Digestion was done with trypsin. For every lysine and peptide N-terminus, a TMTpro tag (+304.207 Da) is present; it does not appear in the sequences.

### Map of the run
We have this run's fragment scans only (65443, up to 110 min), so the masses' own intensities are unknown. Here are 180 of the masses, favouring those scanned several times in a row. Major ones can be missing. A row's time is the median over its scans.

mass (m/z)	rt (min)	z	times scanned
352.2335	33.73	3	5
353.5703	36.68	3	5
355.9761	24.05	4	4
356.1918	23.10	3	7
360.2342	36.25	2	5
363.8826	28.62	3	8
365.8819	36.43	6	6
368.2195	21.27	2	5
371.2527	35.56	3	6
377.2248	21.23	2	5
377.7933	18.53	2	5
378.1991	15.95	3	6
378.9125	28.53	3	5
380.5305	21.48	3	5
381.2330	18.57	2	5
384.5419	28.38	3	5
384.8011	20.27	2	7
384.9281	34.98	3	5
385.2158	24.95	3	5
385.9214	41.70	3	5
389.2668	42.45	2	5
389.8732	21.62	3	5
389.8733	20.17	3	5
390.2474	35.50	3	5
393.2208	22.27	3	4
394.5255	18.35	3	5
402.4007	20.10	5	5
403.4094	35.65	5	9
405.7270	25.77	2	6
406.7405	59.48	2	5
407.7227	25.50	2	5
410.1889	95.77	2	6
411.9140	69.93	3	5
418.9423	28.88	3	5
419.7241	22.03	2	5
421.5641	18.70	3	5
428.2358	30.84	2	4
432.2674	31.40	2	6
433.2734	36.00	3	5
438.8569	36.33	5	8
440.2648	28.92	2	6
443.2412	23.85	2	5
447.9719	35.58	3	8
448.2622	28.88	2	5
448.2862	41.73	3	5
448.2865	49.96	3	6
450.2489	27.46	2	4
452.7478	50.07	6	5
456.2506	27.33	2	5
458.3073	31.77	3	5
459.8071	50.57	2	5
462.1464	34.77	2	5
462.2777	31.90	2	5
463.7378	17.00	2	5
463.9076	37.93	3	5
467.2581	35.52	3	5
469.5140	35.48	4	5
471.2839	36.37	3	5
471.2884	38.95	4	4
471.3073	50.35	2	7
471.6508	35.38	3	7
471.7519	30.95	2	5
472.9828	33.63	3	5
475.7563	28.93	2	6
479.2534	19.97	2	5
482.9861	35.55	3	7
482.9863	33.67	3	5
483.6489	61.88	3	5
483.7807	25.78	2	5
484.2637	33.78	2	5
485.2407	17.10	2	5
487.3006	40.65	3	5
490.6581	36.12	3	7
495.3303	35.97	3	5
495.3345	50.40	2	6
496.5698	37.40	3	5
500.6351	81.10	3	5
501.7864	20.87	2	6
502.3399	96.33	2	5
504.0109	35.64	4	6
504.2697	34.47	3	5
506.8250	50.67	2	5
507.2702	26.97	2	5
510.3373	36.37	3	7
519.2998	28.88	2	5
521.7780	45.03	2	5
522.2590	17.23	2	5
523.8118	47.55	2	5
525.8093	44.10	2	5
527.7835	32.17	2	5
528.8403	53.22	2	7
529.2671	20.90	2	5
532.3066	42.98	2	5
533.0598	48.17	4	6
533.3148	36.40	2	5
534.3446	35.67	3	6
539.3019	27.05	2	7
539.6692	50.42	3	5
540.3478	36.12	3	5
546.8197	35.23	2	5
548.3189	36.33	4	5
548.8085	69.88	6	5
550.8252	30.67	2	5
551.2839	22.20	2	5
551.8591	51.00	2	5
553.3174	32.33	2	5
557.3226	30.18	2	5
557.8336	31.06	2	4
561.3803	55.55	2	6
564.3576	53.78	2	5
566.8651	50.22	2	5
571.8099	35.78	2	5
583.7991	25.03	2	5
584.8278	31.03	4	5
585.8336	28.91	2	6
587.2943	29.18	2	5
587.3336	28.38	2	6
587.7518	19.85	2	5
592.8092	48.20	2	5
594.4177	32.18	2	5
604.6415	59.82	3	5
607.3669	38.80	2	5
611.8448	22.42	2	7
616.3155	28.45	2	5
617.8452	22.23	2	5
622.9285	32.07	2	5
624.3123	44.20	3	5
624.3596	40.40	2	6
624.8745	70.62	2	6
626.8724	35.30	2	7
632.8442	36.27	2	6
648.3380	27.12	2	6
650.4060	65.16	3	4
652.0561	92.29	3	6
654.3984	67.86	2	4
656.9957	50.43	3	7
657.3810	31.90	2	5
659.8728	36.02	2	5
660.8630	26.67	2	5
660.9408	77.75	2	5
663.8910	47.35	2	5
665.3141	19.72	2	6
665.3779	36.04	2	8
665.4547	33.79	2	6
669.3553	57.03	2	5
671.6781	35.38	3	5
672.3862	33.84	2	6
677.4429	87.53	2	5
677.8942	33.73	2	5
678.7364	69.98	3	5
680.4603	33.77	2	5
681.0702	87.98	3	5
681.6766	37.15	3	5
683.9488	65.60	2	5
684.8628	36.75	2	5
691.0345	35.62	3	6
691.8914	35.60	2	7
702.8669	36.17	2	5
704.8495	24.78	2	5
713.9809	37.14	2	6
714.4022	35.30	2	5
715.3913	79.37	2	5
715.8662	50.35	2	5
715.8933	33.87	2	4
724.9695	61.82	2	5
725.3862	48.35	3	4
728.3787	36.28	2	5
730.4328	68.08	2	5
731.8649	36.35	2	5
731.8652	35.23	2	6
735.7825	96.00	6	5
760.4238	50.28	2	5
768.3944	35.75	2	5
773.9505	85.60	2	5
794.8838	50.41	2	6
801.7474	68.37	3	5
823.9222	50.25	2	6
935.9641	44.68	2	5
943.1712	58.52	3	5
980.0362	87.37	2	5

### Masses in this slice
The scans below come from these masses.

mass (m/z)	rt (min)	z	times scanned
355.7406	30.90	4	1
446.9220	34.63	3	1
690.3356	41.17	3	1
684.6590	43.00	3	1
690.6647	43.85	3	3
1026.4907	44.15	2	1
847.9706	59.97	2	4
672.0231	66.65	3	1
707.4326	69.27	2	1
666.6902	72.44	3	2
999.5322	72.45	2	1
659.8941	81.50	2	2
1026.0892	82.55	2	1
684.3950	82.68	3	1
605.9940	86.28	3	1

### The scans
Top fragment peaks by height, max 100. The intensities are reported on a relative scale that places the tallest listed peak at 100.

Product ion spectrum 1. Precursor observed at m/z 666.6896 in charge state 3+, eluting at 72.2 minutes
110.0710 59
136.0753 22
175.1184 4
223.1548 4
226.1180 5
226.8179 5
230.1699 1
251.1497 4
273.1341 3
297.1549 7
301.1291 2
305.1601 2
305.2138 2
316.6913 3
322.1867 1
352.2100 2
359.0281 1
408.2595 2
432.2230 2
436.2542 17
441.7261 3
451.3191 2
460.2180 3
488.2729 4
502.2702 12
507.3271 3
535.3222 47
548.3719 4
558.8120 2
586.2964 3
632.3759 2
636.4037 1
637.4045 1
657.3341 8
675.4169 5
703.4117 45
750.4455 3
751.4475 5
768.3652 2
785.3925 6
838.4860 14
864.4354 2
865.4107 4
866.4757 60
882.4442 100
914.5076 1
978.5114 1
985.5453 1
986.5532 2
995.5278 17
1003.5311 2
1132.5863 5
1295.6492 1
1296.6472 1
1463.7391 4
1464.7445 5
Candidate sequences:
#1 MVPAYHLPQAYTFR, probability 99%
Annotated peaks:
y1 +R	175.1184
y2 +F	322.1867
y4 +YT	586.2964
y5 +A	657.3341
y6 +Q	785.3925
y7 +P	882.4442
y7²⁺	441.7261
y8 +L	995.5278
y9 +H	1132.5863
y10 +Y	1295.6492
y12 +PA	1463.7391
b1 +M	436.2542
b2 +V	535.3222
b3 +P	632.3759
b4 +A	703.4117
b5 +Y	866.4757
b6 +H	1003.5311
b6²⁺	502.2702
b7²⁺ +L	558.8120
y2-NH3	305.1601
y6-NH3	768.3652
y7-H2O	864.4354
y7-NH3	865.4107
a1	408.2595
a2	507.3271
a4	675.4169
internal HL-CO	223.1548
internal PQ	226.1180
internal HL	251.1497
internal YH-CO	273.1341
internal PQA	297.1549
internal YH	301.1291
internal PQAY	460.2180
imm H	110.0710
imm Y	136.0753
tag ion	305.2138
y10 13C	1296.6472
y12 13C	1464.7445

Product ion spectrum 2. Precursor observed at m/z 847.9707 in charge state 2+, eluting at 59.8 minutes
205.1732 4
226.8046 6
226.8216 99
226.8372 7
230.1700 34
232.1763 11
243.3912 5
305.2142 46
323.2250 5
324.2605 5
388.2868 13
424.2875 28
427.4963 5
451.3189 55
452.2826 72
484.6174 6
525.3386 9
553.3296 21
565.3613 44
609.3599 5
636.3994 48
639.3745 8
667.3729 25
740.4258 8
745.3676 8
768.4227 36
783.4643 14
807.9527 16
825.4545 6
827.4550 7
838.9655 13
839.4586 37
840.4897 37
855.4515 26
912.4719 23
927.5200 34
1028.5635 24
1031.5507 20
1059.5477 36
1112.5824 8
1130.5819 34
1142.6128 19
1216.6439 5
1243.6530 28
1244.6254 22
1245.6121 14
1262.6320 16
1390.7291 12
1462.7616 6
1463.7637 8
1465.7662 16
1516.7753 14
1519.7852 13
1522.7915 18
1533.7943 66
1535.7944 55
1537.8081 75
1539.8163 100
Candidate sequences:
#1 FTNTSGFANK, probability 99%
Annotated peaks:
y1 +K	451.3189
y2 +N	565.3613
y3 +A	636.3994
y4 +F	783.4643
y5 +G	840.4897
y6 +S	927.5200
y7 +T	1028.5635
y8 +N	1142.6128
y9 +T	1243.6530
b1 +F	452.2826
b2 +T	553.3296
b3 +N	667.3729
b4 +T	768.4227
b5 +S	855.4515
b6 +G	912.4719
b7 +F	1059.5477
b8 +A	1130.5819
b9 +N	1244.6254
a1	424.2875
a2	525.3386
a3	639.3745
a4	740.4258
a5	827.4550
a7	1031.5507
precursor-H2O²⁺	838.9655
precursor-NH3²⁺	839.4586
tag ion	305.2142

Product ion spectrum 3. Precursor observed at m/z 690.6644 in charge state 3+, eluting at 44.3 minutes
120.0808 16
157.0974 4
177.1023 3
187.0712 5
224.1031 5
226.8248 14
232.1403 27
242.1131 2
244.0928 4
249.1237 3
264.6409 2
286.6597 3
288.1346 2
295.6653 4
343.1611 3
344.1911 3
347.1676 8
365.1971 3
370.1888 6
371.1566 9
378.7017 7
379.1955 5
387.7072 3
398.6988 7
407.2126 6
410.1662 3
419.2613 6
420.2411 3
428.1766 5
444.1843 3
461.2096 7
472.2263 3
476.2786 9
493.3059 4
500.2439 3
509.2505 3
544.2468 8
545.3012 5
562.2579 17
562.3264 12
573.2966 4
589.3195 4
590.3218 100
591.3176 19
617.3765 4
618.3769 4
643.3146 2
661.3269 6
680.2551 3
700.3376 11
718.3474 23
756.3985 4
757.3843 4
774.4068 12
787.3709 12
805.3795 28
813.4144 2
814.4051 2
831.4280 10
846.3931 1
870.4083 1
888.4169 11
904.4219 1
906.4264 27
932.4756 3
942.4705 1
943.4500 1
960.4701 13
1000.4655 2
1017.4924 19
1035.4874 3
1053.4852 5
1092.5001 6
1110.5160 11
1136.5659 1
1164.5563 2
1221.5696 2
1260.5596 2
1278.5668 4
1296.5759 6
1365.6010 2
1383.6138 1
Candidate sequences:
#1 NGNPSGEGFTSGVTNN(deam)GR, probability 99%
Annotated peaks:
y2 +GR	232.1403
y3 +N(deam)	347.1676
y4 +N	461.2096
y5 +T	562.2579
y6 +V	661.3269
y7 +G	718.3474
y8 +S	805.3795
y9 +T	906.4264
y11 +GF	1110.5160
y13 +GE	1296.5759
y14 +S	1383.6138
b1 +N	419.2613
b2 +G	476.2786
b3 +N	590.3218
b5 +PS	774.4068
b6 +G	831.4280
b7 +E	960.4701
b8 +G	1017.4924
b9 +F	1164.5563
y4-NH3	444.1843
y5-H2O	544.2468
y6-H2O	643.3146
y7-H2O	700.3376
y8-H2O	787.3709
y9-H2O	888.4169
y10-H2O	1035.4874
y11-H2O	1092.5001
y13-H2O	1278.5668
y14-H2O	1365.6010
b3-NH3	573.2966
b5-H2O	756.3985
b5-NH3	757.3843
b6-H2O	813.4144
b6-NH3	814.4051
b7-NH3	943.4500
b8-NH3	1000.4655
a3	562.3264
a7	932.4756
a9	1136.5659
internal GV	157.0974
internal GE	187.0712
internal PSG-H2O	224.1031
internal PSG	242.1131
internal GEG	244.0928
internal FT	249.1237
internal PSGE	371.1566
internal PSGEG	428.1766
imm F	120.0808

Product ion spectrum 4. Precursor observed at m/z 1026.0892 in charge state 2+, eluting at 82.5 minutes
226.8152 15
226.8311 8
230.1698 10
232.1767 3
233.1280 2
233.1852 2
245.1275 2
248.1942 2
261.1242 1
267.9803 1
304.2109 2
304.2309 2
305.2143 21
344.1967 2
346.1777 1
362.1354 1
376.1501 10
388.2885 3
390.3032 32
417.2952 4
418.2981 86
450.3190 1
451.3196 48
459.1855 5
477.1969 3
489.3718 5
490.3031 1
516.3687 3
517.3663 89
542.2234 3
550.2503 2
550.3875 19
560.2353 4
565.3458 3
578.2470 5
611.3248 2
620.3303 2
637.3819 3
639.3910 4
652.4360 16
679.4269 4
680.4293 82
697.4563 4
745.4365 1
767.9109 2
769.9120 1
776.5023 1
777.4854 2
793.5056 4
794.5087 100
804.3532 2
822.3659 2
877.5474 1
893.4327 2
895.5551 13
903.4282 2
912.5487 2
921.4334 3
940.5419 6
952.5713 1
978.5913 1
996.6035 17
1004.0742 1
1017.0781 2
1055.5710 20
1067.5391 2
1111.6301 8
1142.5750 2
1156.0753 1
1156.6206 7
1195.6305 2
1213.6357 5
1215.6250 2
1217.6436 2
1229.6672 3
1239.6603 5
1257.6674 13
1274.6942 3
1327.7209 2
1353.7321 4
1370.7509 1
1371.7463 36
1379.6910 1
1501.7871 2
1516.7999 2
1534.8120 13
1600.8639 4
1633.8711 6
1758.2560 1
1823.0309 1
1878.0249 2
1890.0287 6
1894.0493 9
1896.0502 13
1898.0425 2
Candidate sequences:
#1 IVYPYDTTPFVK, probability 99%
Annotated peaks:
y1 +K	451.3196
y2 +V	550.3875
y3 +F	697.4563
y4 +P	794.5087
y5 +T	895.5551
y6 +T	996.6035
y7 +D	1111.6301
y8 +Y	1274.6942
y9 +P	1371.7463
y10 +Y	1534.8120
y10²⁺	767.9109
y11 +V	1633.8711
b1 +I	418.2981
b2 +V	517.3663
b3 +Y	680.4293
b4 +P	777.4854
b5 +Y	940.5419
b6 +D	1055.5710
b7 +T	1156.6206
b8 +T	1257.6674
b10 +PF	1501.7871
b11 +V	1600.8639
y4-H2O	776.5023
y5-H2O	877.5474
y6-H2O	978.5913
y9-H2O	1353.7321
y10-H2O	1516.7999
b8-H2O	1239.6603
a1	390.3032
a2	489.3718
a3	652.4360
a5	912.5487
a8	1229.6672
precursor-H2O²⁺	1017.0781
internal YP-CO	233.1280
internal PF	245.1275
internal YP	261.1242
internal PFV	344.1967
internal TPF	346.1777
internal PYD	376.1501
internal PYDT	477.1969
internal PYDTT	578.2470
tag ion	305.2143

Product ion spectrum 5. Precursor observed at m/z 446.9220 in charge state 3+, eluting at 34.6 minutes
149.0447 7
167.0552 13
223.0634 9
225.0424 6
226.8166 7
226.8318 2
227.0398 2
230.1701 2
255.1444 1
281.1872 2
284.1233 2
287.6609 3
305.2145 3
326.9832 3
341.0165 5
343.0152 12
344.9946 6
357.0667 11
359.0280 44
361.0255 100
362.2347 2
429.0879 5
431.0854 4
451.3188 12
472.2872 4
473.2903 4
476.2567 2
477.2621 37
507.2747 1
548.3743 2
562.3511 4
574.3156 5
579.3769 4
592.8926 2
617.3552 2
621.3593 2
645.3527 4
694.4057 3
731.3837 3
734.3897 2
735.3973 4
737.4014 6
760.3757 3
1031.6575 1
Candidate sequences:
#1 GDPADQK, probability 99%
Annotated peaks:
y1 +K	451.3188
y2 +Q	579.3769
y3 +D	694.4057
b1 +G	362.2347
b2 +D	477.2621
b3 +P	574.3156
b4 +A	645.3527
b5 +D	760.3757
y2-NH3	562.3511
a4	617.3552
internal DPA	284.1233
tag ion	305.2145

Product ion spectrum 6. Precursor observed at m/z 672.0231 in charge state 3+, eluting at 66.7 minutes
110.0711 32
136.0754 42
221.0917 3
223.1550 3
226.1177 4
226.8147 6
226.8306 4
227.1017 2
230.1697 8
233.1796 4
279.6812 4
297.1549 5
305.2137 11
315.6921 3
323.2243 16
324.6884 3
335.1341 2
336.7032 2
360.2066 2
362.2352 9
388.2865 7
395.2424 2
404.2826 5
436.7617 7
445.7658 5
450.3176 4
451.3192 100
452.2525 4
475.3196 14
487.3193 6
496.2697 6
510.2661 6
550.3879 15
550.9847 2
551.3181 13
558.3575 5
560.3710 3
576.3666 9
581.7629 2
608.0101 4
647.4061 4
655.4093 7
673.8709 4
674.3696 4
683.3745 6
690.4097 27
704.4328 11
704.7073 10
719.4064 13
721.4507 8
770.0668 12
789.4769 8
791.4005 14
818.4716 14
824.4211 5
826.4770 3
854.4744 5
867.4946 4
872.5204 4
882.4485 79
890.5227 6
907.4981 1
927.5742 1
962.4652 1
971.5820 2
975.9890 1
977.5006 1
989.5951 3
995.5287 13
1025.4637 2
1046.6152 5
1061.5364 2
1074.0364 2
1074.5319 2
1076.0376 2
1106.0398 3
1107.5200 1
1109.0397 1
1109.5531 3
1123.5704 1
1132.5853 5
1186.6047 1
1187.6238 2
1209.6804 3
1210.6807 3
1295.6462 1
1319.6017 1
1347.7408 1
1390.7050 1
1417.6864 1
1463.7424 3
Against scan 1, the neutral mass is about 16.00 Da heavier. The peaks in common include scan 1's y7, y8, y9, y10 and y12. Moved by the same mass, divided by the ion's charge: that scan's b1 to 452.2525, b2 to 551.3181, b4 to 719.4064, b6²⁺ to 510.2661.
Candidate sequences:
#1 M(ox)VPAYHLPQAYTFR, probability 90%
Annotated peaks:
y7	882.4485
y8 +L	995.5287
y9 +H	1132.5853
y10 +Y	1295.6462
y12 +PA	1463.7424
b1 +M(ox)	452.2525
b2 +V	551.3181
b4 +PA	719.4064
b6²⁺ +YH	510.2661
b2-CH4SO	487.3193
b4-CH4SO	655.4093
b5-CH4SO	818.4716
internal PQA	297.1549
imm H	110.0711
imm Y	136.0754
tag ion	305.2137

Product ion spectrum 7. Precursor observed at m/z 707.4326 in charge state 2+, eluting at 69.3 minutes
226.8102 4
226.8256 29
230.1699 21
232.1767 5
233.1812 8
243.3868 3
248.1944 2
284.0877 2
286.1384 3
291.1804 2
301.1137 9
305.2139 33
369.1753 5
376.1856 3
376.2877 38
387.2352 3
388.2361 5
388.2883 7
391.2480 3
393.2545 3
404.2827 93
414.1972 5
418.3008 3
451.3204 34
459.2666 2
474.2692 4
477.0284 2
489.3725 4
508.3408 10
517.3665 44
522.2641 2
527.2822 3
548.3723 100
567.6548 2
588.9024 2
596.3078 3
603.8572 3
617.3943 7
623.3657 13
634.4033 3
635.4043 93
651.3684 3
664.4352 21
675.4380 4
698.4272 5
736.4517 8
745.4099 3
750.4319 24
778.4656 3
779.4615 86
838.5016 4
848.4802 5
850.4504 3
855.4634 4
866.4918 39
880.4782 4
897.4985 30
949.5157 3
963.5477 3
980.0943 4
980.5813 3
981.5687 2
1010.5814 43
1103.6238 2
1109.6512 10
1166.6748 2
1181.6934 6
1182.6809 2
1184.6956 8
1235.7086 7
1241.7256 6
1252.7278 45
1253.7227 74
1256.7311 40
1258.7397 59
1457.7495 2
Candidate sequences:
#1 VLFDSPK, probability 99%
Annotated peaks:
y1 +K	451.3204
y2 +P	548.3723
y3 +S	635.4043
y4 +D	750.4319
y5 +F	897.4985
y6 +L	1010.5814
b1 +V	404.2827
b2 +L	517.3665
b3 +F	664.4352
b4 +D	779.4615
b5 +S	866.4918
b6 +P	963.5477
y3-H2O	617.3943
y5-NH3	880.4782
b5-H2O	848.4802
a1	376.2877
a2	489.3725
a5	838.5016
precursor-H2O²⁺	698.4272
internal LFD	376.1856
tag ion	305.2139

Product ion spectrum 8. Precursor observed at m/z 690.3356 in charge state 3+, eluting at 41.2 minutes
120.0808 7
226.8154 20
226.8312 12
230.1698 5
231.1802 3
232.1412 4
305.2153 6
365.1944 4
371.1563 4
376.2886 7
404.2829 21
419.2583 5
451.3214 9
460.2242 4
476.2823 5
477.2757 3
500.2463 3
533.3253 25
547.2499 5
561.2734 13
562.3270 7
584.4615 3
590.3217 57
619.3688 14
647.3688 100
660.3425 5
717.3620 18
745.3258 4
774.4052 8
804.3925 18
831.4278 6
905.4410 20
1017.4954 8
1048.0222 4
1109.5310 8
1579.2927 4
Against scan 3, the neutral mass is about 0.99 Da lighter. Recurring here: scan 3's b1, b2, b3, b5, b6, b8 and y2. Shifted by that mass: that scan's y4 to 460.2242, y5 to 561.2734, y6 to 660.3425, y7 to 717.3620, y8 to 804.3925.
Candidate sequences:
#1 NGNPSGEGFTSGVTNNGR, probability 99%
Annotated peaks:
y2 +GR	232.1412
y4 +NN	460.2242
y5 +T	561.2734
y6 +V	660.3425
y7 +G	717.3620
y8 +S	804.3925
y9 +T	905.4410
y11 +GF	1109.5310
b1 +N	419.2583
b2 +G	476.2823
b3 +N	590.3217
b5 +PS	774.4052
b6 +G	831.4278
b8 +EG	1017.4954
a3	562.3270
internal PSGE	371.1563
imm F	120.0808
tag ion	305.2153

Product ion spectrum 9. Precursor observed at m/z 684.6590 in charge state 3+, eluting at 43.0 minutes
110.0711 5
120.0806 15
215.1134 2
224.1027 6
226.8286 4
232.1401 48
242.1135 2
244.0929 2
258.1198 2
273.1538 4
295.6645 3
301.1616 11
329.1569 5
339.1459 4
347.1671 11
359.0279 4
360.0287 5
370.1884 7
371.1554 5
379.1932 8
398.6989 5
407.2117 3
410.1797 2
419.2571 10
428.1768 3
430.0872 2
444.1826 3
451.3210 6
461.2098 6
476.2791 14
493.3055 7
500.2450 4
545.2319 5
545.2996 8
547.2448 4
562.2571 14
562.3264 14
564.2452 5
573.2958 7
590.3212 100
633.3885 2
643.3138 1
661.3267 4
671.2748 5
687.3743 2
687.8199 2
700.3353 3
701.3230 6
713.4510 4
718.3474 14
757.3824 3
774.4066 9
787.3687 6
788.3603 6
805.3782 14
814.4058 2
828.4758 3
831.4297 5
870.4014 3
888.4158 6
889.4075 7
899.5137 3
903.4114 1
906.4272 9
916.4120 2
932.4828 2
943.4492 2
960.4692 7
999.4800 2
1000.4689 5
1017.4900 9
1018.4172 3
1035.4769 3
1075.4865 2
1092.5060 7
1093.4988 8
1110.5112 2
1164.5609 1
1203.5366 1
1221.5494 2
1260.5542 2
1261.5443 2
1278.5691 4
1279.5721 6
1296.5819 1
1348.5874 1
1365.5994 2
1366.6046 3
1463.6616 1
Candidate sequences:
#1 NGNPSGEGFTSGVTNN(-nh3)GR, probability 45%
#2 NGNPSGEGFTSGVTN(-nh3)NGR, probability 30%
#3 something unlisted, probability 25%
Annotated peaks, taking the likeliest candidate:
y2 +GR	232.1401
y3 +N(-nh3)	329.1569
y6 +VTN	643.3138
y7 +G	700.3353
y8 +S	787.3687
y9 +T	888.4158
y10 +F	1035.4769
y11 +G	1092.5060
y12 +E	1221.5494
y13 +G	1278.5691
y14 +S	1365.5994
b1 +N	419.2571
b2 +G	476.2791
b3 +N	590.3212
b4 +P	687.3743
b5 +S	774.4066
b6 +G	831.4297
b7 +E	960.4692
b8 +G	1017.4900
b9 +F	1164.5609
y2-NH3	215.1134
y9-H2O	870.4014
y11-NH3	1075.4865
y12-H2O	1203.5366
y13-H2O	1260.5542
y13-NH3	1261.5443
y14-NH3	1348.5874
b3-NH3	573.2958
b5-NH3	757.3824
b6-NH3	814.4058
b7-NH3	943.4492
b8-H2O	999.4800
b8-NH3	1000.4689
a3	562.3264
internal PSG-H2O	224.1027
internal PSG	242.1135
internal GEG	244.0929
internal PSGE	371.1554
internal PSGEG	428.1768
imm F	120.0806
y13 13C	1279.5721
y14 13C	1366.6046

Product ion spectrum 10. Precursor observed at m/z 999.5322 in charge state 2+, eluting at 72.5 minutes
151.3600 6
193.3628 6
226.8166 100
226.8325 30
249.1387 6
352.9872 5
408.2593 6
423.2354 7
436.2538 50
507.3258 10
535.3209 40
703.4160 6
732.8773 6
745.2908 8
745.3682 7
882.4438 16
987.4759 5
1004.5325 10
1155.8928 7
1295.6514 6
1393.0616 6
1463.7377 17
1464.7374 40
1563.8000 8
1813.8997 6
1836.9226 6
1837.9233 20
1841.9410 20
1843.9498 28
The same neutral mass as scan 1, in a different charge state and at about the same time. Shared peaks include that scan's b1, b2, b4, y7, y10 and y12.
Candidate sequences:
#1 MVPAYHLPQAYTFR, probability 90%
Annotated peaks:
y3 +TFR	423.2354
y7	882.4438
y10 +YHL	1295.6514
y12 +PA	1463.7377
b1 +M	436.2538
b2 +V	535.3209
b4 +PA	703.4160
a1	408.2593
a2	507.3258

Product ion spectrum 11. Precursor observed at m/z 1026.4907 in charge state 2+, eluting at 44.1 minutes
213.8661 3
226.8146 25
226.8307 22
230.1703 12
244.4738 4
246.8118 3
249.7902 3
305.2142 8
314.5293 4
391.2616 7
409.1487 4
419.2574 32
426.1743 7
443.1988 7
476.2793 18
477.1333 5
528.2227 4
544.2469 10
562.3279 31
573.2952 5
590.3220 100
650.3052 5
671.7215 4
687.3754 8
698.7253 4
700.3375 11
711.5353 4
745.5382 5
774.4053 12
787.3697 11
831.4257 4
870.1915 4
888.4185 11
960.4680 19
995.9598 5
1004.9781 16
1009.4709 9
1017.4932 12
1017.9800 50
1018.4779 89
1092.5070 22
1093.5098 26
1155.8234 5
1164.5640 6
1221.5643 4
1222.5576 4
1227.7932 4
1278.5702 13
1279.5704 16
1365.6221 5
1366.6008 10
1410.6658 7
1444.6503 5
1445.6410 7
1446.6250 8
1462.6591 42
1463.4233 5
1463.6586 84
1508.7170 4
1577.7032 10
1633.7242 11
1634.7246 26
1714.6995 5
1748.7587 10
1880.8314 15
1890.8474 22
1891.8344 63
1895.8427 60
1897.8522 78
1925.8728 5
Candidate sequences:
#1 NGNPSGEGFTSGVTN(-nh3)NGR, probability 35%
#2 NGNPSGEGFTSGVTNN(-nh3)GR, probability 35%
#3 something unlisted, probability 30%
Annotated peaks, taking the likeliest candidate:
y4	443.1988
y5 +T	544.2469
y7 +GV	700.3375
y8 +S	787.3697
y9 +T	888.4185
y11 +GF	1092.5070
y13 +GE	1278.5702
y15 +PS	1462.6591
y17 +GN	1633.7242
b1 +N	419.2574
b2 +G	476.2793
b3 +N	590.3220
b4 +P	687.3754
b5 +S	774.4053
b6 +G	831.4257
b7 +E	960.4680
b8 +G	1017.4932
b9 +F	1164.5640
y4-NH3	426.1743
y15-H2O	1444.6503
y15-NH3	1445.6410
b3-NH3	573.2952
a1	391.2616
a3	562.3279
precursor-NH3²⁺	1017.9800
tag ion	305.2142
precursor-NH3²⁺ 13C	1018.4779
y11 13C	1093.5098
y13 13C	1279.5704

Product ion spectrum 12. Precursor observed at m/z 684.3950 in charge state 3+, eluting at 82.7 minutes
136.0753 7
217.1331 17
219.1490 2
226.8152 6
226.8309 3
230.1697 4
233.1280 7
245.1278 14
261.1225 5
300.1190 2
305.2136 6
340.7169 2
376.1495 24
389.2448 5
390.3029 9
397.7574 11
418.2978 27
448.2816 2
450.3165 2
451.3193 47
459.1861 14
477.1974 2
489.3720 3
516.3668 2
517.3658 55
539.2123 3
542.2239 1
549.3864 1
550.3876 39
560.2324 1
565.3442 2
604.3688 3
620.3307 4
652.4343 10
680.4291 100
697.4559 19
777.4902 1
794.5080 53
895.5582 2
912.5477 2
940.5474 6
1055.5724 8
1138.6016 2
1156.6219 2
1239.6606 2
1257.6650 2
The same neutral mass as scan 4, in a different charge state and at about the same time. The peaks in common include scan 4's b6, b7, b8, y1, y2, y3, y4 and y5.
Candidate sequences:
#1 IVYPYDTTPFVK, probability 99%
Annotated peaks:
y1 +K	451.3193
y2 +V	550.3876
y3 +F	697.4559
y4 +P	794.5080
y4²⁺	397.7574
y5 +T	895.5582
y5²⁺	448.2816
b1 +I	418.2978
b2 +V	517.3658
b3 +Y	680.4291
b5 +PY	940.5474
b6 +D	1055.5724
b7 +T	1156.6219
b8 +T	1257.6650
y3-NH3²⁺	340.7169
y4-NH3²⁺	389.2448
b7-H2O	1138.6016
b8-H2O	1239.6606
a1	390.3029
a2	489.3720
a3	652.4343
a5	912.5477
internal PF-CO	217.1331
internal YP-CO	233.1280
internal PF	245.1278
internal YP	261.1225
internal PYD	376.1495
internal PYDT	477.1974
internal YPYD	539.2123
imm Y	136.0753
tag ion	305.2136

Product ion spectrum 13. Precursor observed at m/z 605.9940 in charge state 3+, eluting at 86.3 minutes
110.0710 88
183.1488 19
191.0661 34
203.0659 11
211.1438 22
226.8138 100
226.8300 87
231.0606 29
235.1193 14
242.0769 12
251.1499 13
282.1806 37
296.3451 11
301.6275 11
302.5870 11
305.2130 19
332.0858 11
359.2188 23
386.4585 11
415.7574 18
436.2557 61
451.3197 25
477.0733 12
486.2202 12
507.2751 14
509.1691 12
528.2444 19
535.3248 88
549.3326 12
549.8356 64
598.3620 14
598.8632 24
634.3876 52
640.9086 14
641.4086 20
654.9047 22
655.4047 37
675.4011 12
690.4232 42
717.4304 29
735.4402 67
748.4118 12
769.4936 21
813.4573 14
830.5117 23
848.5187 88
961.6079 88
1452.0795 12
Candidate sequences:
#1 MVVTLIHPIAMDDG, probability 99%
Annotated peaks:
y2 +DG	191.0661
b1 +M	436.2557
b2 +V	535.3248
b3 +V	634.3876
b4 +T	735.4402
b5 +L	848.5187
b6 +I	961.6079
b7²⁺ +H	549.8356
b8²⁺ +P	598.3620
b9²⁺ +I	654.9047
b10²⁺ +A	690.4232
b12²⁺ +MD	813.4573
b4-H2O	717.4304
b5-H2O	830.5117
internal PI-CO	183.1488
internal DD-CO	203.0659
internal PI	211.1438
internal DD	231.0606
internal HP	235.1193
internal IH	251.1499
internal PIA	282.1806
internal PIAMD	528.2444
imm H	110.0710
tag ion	305.2130

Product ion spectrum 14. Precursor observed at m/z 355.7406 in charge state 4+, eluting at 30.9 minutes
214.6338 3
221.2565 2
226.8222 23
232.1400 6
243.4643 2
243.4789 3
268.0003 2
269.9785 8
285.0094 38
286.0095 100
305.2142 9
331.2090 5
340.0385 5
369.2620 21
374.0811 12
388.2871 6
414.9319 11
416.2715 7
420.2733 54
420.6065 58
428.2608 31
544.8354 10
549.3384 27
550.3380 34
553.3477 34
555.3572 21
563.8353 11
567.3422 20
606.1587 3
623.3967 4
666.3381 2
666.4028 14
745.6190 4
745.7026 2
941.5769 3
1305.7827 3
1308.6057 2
Candidate sequences:
#1 KVRPVGR, probability 99%
Annotated peaks:
y2 +GR	232.1400
y3 +V	331.2090
y4 +P	428.2608
y4²⁺	214.6338
b1²⁺ +K	369.2620
y6-NH3	666.4028
tag ion	305.2142

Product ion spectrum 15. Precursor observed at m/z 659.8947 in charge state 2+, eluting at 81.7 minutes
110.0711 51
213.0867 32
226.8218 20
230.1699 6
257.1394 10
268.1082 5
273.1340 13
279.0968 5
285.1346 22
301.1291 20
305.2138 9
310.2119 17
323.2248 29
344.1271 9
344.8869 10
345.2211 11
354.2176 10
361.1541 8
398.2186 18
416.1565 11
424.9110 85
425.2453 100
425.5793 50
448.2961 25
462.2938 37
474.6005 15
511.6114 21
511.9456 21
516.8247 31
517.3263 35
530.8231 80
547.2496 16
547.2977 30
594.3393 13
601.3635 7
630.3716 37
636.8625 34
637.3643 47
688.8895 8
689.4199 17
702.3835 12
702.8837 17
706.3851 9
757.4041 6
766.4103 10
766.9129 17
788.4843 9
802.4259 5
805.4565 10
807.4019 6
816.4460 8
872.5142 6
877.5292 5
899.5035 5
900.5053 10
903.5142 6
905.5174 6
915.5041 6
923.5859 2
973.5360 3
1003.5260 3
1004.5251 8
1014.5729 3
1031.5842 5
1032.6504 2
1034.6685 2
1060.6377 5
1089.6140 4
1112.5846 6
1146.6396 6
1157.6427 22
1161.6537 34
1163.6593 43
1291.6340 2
Candidate sequences:
#1 VIGDVWGLR, probability 90%
Annotated peaks:
y3 +GLR	345.2211
y5 +VW	630.3716
y7 +GD	802.4259
y8 +I	915.5041
b4	689.4199
b5 +V	788.4843
b7 +WG	1031.5842
tag ion	305.2138

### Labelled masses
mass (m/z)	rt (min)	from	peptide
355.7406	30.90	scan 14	KVRPVGR
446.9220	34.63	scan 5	GDPADQK
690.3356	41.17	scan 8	NGNPSGEGFTSGVTNNGR
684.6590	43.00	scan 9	NGNPSGEGFTSGVTNN(-nh3)GR (only a guess)
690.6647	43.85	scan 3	NGNPSGEGFTSGVTNN(deam)GR
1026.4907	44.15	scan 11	NGNPSGEGFTSGVTN(-nh3)NGR (only a guess)
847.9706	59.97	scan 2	FTNTSGFANK
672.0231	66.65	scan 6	M(ox)VPAYHLPQAYTFR
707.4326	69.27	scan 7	VLFDSPK
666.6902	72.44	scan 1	MVPAYHLPQAYTFR
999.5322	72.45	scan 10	MVPAYHLPQAYTFR
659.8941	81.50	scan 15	VIGDVWGLR
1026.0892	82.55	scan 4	IVYPYDTTPFVK
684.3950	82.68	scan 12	IVYPYDTTPFVK
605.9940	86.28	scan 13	MVVTLIHPIAMDDG